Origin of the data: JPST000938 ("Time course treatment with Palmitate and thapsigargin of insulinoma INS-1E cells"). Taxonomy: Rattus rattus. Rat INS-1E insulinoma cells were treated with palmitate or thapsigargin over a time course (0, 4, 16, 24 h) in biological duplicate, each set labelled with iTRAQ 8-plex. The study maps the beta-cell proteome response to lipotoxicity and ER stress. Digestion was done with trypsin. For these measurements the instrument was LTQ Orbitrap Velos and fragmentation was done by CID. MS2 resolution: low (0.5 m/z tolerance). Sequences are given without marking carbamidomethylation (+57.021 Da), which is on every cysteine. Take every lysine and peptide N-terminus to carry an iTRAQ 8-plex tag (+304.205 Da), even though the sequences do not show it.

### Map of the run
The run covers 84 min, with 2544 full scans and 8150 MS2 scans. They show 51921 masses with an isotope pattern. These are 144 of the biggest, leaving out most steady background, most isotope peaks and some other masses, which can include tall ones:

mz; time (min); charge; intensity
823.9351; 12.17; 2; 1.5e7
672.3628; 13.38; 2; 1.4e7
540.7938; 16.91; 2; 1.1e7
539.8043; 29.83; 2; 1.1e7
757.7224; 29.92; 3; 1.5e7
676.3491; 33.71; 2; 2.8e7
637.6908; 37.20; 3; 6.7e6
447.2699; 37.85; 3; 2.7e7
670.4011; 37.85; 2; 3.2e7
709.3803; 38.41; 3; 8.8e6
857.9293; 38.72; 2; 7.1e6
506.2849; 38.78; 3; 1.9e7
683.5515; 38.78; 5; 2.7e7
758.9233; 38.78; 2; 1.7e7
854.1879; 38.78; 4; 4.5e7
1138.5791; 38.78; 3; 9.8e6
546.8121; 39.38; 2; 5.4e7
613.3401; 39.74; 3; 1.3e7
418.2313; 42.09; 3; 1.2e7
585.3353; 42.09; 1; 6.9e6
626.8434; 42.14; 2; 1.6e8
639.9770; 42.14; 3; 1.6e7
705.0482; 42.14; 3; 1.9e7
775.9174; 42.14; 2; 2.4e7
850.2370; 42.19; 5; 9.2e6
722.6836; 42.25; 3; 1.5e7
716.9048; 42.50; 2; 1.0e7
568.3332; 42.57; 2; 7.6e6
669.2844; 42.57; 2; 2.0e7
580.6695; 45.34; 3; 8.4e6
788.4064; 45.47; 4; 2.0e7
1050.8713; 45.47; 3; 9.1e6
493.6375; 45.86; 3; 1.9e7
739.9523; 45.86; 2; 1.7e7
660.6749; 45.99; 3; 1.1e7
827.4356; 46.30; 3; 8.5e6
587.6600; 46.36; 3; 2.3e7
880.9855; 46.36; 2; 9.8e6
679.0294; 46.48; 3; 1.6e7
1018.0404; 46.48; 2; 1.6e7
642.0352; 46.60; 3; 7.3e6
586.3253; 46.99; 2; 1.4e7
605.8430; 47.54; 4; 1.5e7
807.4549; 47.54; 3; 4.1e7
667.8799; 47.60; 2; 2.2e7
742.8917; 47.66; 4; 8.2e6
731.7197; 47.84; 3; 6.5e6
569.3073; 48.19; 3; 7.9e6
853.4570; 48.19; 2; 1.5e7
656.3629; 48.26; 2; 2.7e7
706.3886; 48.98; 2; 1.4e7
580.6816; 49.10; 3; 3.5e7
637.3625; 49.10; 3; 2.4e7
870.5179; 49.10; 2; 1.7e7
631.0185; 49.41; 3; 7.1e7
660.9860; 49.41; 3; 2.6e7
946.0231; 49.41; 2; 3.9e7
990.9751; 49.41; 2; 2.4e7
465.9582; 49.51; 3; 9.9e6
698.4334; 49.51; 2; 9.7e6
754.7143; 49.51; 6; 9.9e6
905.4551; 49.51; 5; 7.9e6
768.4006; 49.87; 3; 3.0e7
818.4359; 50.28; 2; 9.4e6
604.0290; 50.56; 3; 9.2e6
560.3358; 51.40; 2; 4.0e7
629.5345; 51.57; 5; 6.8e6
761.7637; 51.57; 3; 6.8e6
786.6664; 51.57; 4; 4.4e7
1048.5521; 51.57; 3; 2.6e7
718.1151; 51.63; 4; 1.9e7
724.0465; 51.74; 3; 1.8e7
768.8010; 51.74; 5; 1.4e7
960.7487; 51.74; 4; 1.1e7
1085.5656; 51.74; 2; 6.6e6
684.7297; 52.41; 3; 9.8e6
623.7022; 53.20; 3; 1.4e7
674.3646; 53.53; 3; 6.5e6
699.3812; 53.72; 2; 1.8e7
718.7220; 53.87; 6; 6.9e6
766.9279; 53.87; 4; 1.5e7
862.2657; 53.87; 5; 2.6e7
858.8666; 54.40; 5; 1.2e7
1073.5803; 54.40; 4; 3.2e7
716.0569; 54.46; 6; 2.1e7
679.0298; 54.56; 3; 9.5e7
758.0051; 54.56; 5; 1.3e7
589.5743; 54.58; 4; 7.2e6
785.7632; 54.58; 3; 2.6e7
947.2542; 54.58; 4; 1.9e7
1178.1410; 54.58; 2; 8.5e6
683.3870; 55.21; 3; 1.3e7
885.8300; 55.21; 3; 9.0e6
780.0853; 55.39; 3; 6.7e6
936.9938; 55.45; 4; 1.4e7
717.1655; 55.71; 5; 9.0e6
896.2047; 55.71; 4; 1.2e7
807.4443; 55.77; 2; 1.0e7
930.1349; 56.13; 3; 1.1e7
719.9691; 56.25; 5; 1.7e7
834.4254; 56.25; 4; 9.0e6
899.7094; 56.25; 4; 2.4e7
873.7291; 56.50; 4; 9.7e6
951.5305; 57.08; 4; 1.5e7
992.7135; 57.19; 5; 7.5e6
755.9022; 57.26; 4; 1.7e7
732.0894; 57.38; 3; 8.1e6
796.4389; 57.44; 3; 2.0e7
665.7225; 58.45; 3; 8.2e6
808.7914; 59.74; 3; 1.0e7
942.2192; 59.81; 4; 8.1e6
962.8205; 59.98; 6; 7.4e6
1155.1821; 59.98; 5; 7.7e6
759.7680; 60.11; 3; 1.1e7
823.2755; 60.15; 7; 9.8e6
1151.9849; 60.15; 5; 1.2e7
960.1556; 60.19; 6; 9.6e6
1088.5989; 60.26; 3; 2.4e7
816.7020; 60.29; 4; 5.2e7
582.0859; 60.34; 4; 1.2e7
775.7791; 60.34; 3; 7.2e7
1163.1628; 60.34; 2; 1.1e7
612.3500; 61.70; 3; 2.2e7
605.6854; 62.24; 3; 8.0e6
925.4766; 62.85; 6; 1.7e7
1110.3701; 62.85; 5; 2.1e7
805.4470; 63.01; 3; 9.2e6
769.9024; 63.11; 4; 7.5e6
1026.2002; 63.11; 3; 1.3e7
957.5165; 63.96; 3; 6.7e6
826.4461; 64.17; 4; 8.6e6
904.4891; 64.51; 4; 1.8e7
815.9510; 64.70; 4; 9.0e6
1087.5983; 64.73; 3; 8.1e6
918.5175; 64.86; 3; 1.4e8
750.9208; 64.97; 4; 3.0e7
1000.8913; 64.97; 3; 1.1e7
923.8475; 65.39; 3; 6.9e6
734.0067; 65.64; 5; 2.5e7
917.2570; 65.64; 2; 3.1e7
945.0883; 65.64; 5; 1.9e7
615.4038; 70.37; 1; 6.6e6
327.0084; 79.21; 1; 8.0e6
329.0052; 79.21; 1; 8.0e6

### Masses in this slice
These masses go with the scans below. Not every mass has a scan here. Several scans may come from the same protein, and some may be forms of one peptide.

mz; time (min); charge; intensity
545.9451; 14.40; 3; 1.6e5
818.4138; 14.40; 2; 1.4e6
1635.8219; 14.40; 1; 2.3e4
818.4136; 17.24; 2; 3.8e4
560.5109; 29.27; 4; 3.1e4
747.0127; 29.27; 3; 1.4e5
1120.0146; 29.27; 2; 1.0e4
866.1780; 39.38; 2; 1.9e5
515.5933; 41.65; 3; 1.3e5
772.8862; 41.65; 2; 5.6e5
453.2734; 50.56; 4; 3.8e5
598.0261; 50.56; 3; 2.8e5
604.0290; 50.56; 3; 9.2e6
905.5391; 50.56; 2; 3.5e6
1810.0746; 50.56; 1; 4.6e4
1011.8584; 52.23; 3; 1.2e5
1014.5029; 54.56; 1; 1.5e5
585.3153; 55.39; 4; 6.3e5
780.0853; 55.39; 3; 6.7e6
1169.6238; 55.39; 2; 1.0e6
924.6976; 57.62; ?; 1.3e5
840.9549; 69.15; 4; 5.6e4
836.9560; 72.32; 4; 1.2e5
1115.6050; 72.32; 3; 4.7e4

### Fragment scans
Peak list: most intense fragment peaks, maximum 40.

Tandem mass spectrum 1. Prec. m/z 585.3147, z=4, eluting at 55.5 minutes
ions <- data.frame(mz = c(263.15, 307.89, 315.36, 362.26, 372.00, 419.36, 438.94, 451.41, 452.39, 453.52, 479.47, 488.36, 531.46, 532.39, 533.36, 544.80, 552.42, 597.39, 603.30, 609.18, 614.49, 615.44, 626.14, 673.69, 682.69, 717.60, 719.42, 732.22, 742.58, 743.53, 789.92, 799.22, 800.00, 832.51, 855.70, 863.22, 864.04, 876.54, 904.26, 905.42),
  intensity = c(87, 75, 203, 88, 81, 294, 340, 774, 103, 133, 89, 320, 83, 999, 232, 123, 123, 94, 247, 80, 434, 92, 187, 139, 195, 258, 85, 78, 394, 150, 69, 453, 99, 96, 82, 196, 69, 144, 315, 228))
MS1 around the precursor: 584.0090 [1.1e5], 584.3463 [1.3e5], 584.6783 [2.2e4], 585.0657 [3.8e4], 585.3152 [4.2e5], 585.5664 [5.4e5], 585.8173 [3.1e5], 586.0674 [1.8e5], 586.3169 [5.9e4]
Possible identities: {"NLPIYSEEIVDM[Oxidation]YK": 0.99}
Protein: Myosin-9 (Myh9, Q62812, Rattus norvegicus)
Peaks accounted for:
307.89: y2(2+)
419.36: b1
438.94: y4(2+)
451.41: y1
452.39: y1 iso1
453.52: b5(2+)
488.36: y5(2+)
532.39: b2
533.36: b2 iso1
552.42: b7-H2O(2+)
597.39: y2-NH3
609.18: y7(2+)
614.49: y2
615.44: y2 iso1
626.14: b8(2+)
673.69: b9-H2O(2+) or y8(2+)
682.69: b9(2+)
717.60: y9(2+)
732.22: b10(2+)
742.58: b4
799.22: y10(2+)
855.70: y11(2+)
863.22: b12(2+)
876.54: y4
904.26: y12(2+)

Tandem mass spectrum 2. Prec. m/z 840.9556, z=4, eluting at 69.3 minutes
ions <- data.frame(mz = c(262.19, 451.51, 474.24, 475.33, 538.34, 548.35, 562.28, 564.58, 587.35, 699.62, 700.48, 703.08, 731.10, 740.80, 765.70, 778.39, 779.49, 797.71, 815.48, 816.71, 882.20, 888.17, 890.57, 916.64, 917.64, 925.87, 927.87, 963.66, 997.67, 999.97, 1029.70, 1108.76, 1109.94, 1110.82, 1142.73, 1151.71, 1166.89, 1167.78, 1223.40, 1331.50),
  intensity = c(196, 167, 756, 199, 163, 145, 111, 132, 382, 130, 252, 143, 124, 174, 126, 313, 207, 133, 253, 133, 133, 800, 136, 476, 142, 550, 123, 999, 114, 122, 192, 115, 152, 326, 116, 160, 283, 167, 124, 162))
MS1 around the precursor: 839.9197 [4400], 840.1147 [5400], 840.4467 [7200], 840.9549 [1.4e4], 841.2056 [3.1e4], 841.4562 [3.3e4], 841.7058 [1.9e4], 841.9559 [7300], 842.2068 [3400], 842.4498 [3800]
Possible identities: {"QQCLM[Dioxidation]ALDTFKELLITDLLPDSR": 0.40}
Protein: CCAAT/enhancer-binding protein zeta (Cebpz, D3ZNU1, Rattus norvegicus), if the peptide is right
Peaks accounted for:
262.19: y2
474.24: y4
475.33: y4 iso1
587.35: y5
699.62: b9(2+)
700.48: y6
815.48: y7
916.64: y8
917.64: y8 iso1
997.67: b5
1029.70: y9
1109.94: b13(2+)
1142.73: y10
1166.89: b14(2+)
1223.40: b15(2+)
1331.50: b17(2+)

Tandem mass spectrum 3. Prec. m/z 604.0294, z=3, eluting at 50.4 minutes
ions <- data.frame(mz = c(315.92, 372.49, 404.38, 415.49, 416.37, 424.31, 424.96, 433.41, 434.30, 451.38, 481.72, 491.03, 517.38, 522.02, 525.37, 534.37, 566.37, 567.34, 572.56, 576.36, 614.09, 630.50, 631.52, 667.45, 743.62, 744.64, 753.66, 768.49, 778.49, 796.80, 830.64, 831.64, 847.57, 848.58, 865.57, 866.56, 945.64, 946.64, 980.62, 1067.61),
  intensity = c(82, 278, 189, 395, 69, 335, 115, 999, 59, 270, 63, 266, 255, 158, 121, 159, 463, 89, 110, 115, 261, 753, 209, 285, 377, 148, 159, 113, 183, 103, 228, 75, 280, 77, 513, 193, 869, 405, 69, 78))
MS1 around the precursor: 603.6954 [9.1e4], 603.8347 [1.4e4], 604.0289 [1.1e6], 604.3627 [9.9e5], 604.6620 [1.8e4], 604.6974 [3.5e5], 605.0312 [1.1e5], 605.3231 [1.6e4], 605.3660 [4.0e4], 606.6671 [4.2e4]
Possible identities: {"VLLISDPTTDK": 0.99}
Protein: Insulin-degrading enzyme (Ide, P35559, Rattus norvegicus)
Peaks accounted for:
315.92: b3(2+)
372.49: b4(2+)
404.38: b1
424.31: y5-H2O(2+)
433.41: y5(2+) or y1-H2O
451.38: y1
481.72: y6-H2O(2+)
491.03: y6(2+)
517.38: b2
522.02: b7(2+)
525.37: y7-H2O(2+)
534.37: y7(2+)
566.37: y2
567.34: y2 iso1
572.56: b8(2+)
614.09: b9-H2O(2+)
630.50: b3
631.52: b3 iso1
667.45: y3
743.62: b4
744.64: b4 iso1
768.49: y4
830.64: b5
831.64: b5 iso1
847.57: y5-H2O
848.58: y5-H2O iso1
865.57: y5
866.56: y5 iso1
945.64: b6
946.64: b6 iso1
980.62: y6
1067.61: y7

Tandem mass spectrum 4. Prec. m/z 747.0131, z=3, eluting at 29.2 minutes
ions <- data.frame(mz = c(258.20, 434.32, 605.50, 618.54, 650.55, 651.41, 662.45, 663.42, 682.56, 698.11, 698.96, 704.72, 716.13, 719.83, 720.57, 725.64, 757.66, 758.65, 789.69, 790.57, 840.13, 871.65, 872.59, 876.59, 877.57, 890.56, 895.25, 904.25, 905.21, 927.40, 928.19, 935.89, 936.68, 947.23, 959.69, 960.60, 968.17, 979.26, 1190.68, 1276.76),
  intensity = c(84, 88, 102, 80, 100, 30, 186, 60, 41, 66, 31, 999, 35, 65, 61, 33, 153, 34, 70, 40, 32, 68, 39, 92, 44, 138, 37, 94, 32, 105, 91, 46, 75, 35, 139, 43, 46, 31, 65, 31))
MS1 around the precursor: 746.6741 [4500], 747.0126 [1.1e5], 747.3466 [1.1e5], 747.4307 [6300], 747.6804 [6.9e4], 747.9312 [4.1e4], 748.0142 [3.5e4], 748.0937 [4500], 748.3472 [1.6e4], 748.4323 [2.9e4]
Possible identities: {"EIDVDRSGTM[Oxidation]NSYEM[Oxidation]R": 0.90}
Protein: Calpain-2 catalytic subunit (Capn2, Q07009, Rattus norvegicus)
Peaks accounted for:
434.32: b1
662.45: b3
663.42: b3 iso1
682.56: y11(2+)
704.72: b10-NH3(2+)
789.69: y13(2+)
876.59: b5
877.57: b5 iso1
959.69: b14(2+)

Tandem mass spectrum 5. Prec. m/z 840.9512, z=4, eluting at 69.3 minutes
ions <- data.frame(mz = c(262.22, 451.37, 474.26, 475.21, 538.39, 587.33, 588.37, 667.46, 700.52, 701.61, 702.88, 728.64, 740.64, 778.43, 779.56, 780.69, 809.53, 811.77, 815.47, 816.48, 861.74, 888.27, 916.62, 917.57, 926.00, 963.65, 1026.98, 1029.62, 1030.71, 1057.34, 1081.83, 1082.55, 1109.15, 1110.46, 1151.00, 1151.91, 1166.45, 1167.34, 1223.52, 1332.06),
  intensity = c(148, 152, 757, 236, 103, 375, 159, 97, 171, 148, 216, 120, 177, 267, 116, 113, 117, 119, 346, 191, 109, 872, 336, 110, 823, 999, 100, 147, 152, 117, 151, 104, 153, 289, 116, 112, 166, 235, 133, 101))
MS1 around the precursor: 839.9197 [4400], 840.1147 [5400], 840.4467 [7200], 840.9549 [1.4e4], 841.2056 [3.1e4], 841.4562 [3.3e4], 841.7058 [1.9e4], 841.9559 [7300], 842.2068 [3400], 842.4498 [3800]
Possible identities: {"QQCLM[Dioxidation]ALDTFKELLITDLLPDSR": 0.35}
Protein: CCAAT/enhancer-binding protein zeta (Cebpz, D3ZNU1, Rattus norvegicus), if the peptide is right
Peaks accounted for:
262.22: y2
474.26: y4
475.21: y4 iso1
587.33: y5
588.37: y5 iso1
700.52: y6
815.47: y7
916.62: y8
917.57: y8 iso1
1029.62: y9
1081.83: y16-H2O(2+)
1110.46: b13(2+)
1223.52: b15(2+)

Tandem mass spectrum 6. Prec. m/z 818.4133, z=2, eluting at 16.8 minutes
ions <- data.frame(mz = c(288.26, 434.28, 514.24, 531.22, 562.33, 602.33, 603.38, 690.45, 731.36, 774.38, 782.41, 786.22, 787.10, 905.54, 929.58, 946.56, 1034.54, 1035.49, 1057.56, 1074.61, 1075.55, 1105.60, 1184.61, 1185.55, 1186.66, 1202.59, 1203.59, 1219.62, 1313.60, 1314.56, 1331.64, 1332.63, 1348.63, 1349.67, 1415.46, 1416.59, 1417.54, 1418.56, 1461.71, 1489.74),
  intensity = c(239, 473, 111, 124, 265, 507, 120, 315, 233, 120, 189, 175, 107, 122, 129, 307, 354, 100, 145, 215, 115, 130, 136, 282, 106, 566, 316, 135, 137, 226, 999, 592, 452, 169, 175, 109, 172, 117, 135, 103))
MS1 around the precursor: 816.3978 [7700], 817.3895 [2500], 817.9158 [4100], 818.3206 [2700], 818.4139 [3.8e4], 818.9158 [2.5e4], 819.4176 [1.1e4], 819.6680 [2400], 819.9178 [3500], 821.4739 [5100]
Possible identities: {"EQQQSEANELR": 0.99}
Protein: G kinase-anchoring protein 1 (Gkap1, Q5XIG5, Rattus norvegicus)
Peaks accounted for:
288.26: y2
434.28: b1
514.24: y4-NH3
531.22: y4
562.33: b2
602.33: y5
603.38: y5 iso1
690.45: b3
731.36: y6
905.54: b5
946.56: y8
1034.54: b6
1035.49: b6 iso1
1057.56: y9-NH3
1074.61: y9
1075.55: y9 iso1
1105.60: b7
1184.61: y10-H2O
1185.55: y10-NH3
1186.66: y10-NH3 iso1
1202.59: y10
1203.59: y10 iso1
1219.62: b8
1331.64: b9-NH3
1332.63: b9-NH3 iso1
1348.63: b9
1349.67: b9 iso1
1461.71: b10

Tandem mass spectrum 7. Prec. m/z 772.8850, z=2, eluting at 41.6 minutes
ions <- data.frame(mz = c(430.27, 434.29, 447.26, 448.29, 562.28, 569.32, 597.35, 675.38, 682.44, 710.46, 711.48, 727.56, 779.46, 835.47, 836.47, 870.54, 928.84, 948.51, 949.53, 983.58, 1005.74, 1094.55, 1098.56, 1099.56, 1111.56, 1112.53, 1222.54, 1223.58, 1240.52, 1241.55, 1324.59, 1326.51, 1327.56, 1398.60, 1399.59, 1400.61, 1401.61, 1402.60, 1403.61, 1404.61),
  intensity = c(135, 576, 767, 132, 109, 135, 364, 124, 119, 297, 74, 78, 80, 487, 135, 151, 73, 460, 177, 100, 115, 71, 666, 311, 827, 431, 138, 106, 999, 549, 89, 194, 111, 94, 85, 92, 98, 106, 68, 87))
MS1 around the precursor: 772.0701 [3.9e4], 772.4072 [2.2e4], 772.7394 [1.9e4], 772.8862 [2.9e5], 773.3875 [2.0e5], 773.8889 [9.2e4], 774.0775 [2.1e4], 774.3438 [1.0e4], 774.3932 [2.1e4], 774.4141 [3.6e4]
Possible identities: {"EYLCLDNSAR": 0.99}
Protein: hyaluronoglucosaminidase (Cemip2, A0A0G2JZA7, Rattus norvegicus)
Peaks accounted for:
430.27: y4-NH3
434.29: b1
447.26: y4
448.29: y4 iso1
562.28: y5
569.32: a2
597.35: b2
675.38: y6
682.44: a3
710.46: b3
711.48: b3 iso1
835.47: y7
836.47: y7 iso1
870.54: b4
948.51: y8
949.53: y8 iso1
983.58: b5
1094.55: y9-NH3
1098.56: b6
1099.56: b6 iso1
1111.56: y9
1112.53: y9 iso1

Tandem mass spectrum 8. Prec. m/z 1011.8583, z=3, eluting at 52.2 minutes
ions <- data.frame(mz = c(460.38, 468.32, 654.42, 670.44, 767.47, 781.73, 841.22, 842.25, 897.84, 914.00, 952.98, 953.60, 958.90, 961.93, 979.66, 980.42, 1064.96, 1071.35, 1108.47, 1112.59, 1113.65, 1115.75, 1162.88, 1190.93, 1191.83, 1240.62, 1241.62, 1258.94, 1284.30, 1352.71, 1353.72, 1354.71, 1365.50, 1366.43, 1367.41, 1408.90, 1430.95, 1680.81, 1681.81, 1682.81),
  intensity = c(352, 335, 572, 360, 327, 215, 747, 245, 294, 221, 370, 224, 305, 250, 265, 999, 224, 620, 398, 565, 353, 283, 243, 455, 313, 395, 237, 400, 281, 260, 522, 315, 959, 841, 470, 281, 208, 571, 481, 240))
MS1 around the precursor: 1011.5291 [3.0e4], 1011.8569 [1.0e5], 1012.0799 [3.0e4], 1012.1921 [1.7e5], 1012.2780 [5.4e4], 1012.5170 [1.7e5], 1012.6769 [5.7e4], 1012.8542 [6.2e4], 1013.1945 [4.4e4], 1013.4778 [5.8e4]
Possible identities: {"YADLTEDQLPSCESLKDTIAR": 0.90}
Protein: Phosphoglycerate mutase 1 (Pgam1, P25113, Rattus norvegicus)
Peaks accounted for:
460.38: y4
468.32: b1
654.42: b3
767.47: b4
841.22: y12(2+)
897.84: y13(2+)
914.00: b13(2+)
961.93: y14(2+)
979.66: b6-H2O
1112.59: b7
1113.65: b7 iso1
1190.93: y18(2+)
1240.62: b8
1241.62: b8 iso1
1353.72: b9
1354.71: b9 iso1
1680.81: y12
1681.81: y12 iso1

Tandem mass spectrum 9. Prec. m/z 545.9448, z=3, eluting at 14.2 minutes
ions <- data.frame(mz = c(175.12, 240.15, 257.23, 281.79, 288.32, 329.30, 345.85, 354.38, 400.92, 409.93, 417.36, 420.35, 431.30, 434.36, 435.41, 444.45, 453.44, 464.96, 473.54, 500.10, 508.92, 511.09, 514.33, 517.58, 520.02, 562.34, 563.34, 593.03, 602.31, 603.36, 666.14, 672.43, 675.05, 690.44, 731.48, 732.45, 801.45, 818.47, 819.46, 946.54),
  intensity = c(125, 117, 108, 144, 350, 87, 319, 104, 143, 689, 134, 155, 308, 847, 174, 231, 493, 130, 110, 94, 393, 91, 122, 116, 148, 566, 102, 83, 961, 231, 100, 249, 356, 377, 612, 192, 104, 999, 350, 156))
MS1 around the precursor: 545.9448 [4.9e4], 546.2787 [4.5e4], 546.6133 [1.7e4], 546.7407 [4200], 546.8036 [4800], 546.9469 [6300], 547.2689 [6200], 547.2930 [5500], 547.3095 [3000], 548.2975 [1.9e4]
The same neutral mass as scan 6, at another charge, but 3 min earlier. The peaks in common include that scan's b1, b2, b3, y2 and y8.
Possible identities: {"EQQQSEANELR": 0.99}
Protein: G kinase-anchoring protein 1 (Gkap1, Q5XIG5, Rattus norvegicus)
Peaks accounted for:
175.12: y1
281.79: b2(2+)
288.32: y2
409.93: y7(2+)
417.36: y3
434.36: b1
435.41: b1 iso1
444.45: b5-H2O(2+)
453.44: b5(2+)
464.96: y8-H2O(2+)
508.92: b6-H2O(2+)
514.33: y4-NH3
562.34: b2
563.34: b2 iso1
593.03: y10-H2O(2+)
672.43: b3-H2O
675.05: b9(2+)
690.44: b3
731.48: y6 or b10(2+)
801.45: b4-NH3 or y7-NH3
818.47: y7 or b4
946.54: y8

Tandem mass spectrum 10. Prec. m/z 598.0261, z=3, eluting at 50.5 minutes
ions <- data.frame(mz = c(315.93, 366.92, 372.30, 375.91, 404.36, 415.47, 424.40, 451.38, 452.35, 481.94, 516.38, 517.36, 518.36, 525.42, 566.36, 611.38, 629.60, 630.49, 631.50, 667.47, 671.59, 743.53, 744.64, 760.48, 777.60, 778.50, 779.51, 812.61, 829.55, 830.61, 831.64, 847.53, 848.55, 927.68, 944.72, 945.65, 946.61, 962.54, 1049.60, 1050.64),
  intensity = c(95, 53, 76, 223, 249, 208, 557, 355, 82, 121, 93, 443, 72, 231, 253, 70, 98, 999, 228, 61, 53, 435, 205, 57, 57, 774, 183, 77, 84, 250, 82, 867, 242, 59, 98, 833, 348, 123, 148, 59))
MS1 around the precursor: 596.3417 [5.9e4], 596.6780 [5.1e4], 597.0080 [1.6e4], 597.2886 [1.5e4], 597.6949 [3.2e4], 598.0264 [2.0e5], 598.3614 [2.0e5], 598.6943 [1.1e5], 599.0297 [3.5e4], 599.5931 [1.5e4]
Compared with scan 3, the neutral mass is about 18.01 Da lighter. Shared peaks include that scan's b3(2+), b4, b4(2+), b5, b6, y1, y2 and y3. Shifted by that mass, divided by the ion's charge: scan 3's y5 to 847.53, y6 to 962.54, y6(2+) to 481.94, y7 to 1049.60, y7(2+) to 525.42.
Possible identities: {"VLLISDPT[Dehydrated]TDK": 0.60, "VLLISDPTT[Dehydrated]DK": 0.25}
The site of the modification is ambiguous.
Protein: Insulin-degrading enzyme (Ide, P35559, Rattus norvegicus)
Peaks accounted for, assuming the first:
315.93: b3(2+)
372.30: b4(2+)
375.91: y4(2+)
404.36: b1
415.47: y5-H2O(2+)
424.40: y5(2+)
451.38: y1
452.35: y1 iso1
481.94: y6(2+)
516.38: y7-H2O(2+)
517.36: b2
518.36: b2 iso1
525.42: y7(2+)
566.36: y2
629.60: y9-H2O(2+)
630.49: b3
631.50: b3 iso1
667.47: y3
671.59: b10(2+)
743.53: b4
744.64: b4 iso1
812.61: b5-H2O
829.55: y5-H2O
830.61: b5
831.64: b5 iso1
847.53: y5
848.55: y5 iso1
927.68: b6-H2O
945.65: b6
946.61: b6 iso1
962.54: y6
1049.60: y7
1050.64: y7 iso1

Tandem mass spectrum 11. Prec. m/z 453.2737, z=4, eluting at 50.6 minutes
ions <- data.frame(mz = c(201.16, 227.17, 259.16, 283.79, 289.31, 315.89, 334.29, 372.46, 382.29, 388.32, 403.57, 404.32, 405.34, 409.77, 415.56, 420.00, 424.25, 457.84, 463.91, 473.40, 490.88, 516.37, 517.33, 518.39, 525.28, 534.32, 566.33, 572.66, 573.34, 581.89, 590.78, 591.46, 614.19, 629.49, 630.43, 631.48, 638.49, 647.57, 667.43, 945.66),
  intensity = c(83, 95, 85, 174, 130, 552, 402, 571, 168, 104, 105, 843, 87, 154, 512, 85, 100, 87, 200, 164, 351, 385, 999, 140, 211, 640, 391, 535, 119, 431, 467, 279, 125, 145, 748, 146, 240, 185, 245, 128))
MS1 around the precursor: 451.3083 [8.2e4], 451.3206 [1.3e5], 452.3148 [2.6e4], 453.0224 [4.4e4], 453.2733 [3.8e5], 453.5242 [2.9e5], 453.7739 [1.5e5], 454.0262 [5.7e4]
Same neutral mass as scan 3, at another charge and at about the same time. Recurring here: scan 3's b2, b3, b6, b8(2+), y2, y3, y6(2+) and y7(2+).
Possible identities: {"VLLISDPTTDK": 0.99}
Protein: Insulin-degrading enzyme (Ide, P35559, Rattus norvegicus)
Peaks accounted for:
259.16: b2(2+)
283.79: y2(2+)
334.29: y3(2+)
404.32: b1
405.34: b1 iso1
415.56: b5(2+)
424.25: y5-H2O(2+)
473.40: b6(2+)
490.88: y6(2+)
517.33: b2
518.39: b2 iso1
525.28: y7-H2O(2+)
534.32: y7(2+)
566.33: y2
572.66: b8(2+)
590.78: y8(2+)
630.43: b3
631.48: b3 iso1
638.49: y9-H2O(2+)
647.57: y9(2+)
667.43: y3
945.66: b6

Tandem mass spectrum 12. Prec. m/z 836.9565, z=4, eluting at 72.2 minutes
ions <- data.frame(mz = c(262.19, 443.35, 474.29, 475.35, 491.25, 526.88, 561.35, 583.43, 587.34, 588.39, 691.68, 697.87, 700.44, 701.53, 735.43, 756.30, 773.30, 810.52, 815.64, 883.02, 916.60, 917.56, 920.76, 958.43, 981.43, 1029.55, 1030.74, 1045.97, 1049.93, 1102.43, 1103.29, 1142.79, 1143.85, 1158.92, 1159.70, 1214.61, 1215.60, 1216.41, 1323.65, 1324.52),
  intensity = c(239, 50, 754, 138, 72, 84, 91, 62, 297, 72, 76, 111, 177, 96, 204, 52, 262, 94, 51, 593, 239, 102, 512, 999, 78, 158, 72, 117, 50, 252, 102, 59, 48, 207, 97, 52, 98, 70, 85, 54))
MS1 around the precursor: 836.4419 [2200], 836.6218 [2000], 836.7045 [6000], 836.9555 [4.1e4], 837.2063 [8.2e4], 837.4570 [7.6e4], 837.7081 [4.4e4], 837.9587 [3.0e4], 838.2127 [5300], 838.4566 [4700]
Possible identities: {"QQCLM[Oxidation]ALDTFKELLITDLLPDSR": 0.99}
Protein: CCAAT/enhancer-binding protein zeta (Cebpz, D3ZNU1, Rattus norvegicus)
Peaks accounted for:
262.19: y2
474.29: y4
475.35: y4 iso1
491.25: b5(2+)
526.88: b6(2+)
561.35: b2
583.43: b7(2+)
587.34: y5
588.39: y5 iso1
700.44: y6
701.53: y6 iso1
815.64: y7
916.60: y8
917.56: y8 iso1
981.43: b5
1029.55: y9
1030.74: y9 iso1
1045.97: b12(2+)
1102.43: b13(2+)
1142.79: y10
1143.85: y10 iso1
1158.92: b14(2+)
1215.60: b15(2+)
1323.65: b17(2+)

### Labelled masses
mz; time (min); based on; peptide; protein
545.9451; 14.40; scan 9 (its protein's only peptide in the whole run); EQQQSEANELR; Gkap1 (rests on one peptide)
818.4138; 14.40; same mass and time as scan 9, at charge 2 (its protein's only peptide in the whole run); EQQQSEANELR; Gkap1 (rests on one peptide)
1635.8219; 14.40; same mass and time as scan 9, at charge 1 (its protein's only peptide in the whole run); EQQQSEANELR; Gkap1 (rests on one peptide)
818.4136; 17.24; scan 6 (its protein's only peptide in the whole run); EQQQSEANELR; Gkap1 (rests on one peptide)
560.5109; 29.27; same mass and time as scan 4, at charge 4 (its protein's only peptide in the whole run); EIDVDRSGTM[Oxidation]NSYEM[Oxidation]R; Capn2 (rests on one peptide)
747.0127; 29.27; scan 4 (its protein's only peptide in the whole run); EIDVDRSGTM[Oxidation]NSYEM[Oxidation]R; Capn2 (rests on one peptide)
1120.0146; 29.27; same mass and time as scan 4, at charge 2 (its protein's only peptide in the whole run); EIDVDRSGTM[Oxidation]NSYEM[Oxidation]R; Capn2 (rests on one peptide)
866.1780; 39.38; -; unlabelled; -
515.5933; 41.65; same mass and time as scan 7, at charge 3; EYLCLDNSAR; Cemip2
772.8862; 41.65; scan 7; EYLCLDNSAR; Cemip2
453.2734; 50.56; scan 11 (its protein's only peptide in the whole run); VLLISDPTTDK; Ide (rests on one peptide)
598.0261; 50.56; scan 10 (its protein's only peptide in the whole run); VLLISDPT[Dehydrated]TDK (site uncertain); Ide (rests on one peptide)
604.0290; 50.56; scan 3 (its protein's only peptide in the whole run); VLLISDPTTDK; Ide (rests on one peptide)
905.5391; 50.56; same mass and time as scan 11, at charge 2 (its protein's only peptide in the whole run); VLLISDPTTDK; Ide (rests on one peptide)
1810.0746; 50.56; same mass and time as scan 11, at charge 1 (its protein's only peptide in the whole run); VLLISDPTTDK; Ide (rests on one peptide)
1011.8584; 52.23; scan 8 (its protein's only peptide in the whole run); YADLTEDQLPSCESLKDTIAR; Pgam1 (rests on one peptide)
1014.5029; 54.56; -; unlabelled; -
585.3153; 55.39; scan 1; NLPIYSEEIVDM[Oxidation]YK; Myh9
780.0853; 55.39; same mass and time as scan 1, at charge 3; NLPIYSEEIVDM[Oxidation]YK; Myh9
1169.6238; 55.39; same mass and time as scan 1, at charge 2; NLPIYSEEIVDM[Oxidation]YK; Myh9
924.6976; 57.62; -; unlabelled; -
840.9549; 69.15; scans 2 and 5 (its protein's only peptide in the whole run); QQCLM[Dioxidation]ALDTFKELLITDLLPDSR (only a guess); Cebpz, if the peptide is right (rests on one peptide)
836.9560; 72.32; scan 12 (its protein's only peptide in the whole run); QQCLM[Oxidation]ALDTFKELLITDLLPDSR; Cebpz (rests on one peptide)
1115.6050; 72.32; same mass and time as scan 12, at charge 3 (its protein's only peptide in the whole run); QQCLM[Oxidation]ALDTFKELLITDLLPDSR; Cebpz (rests on one peptide)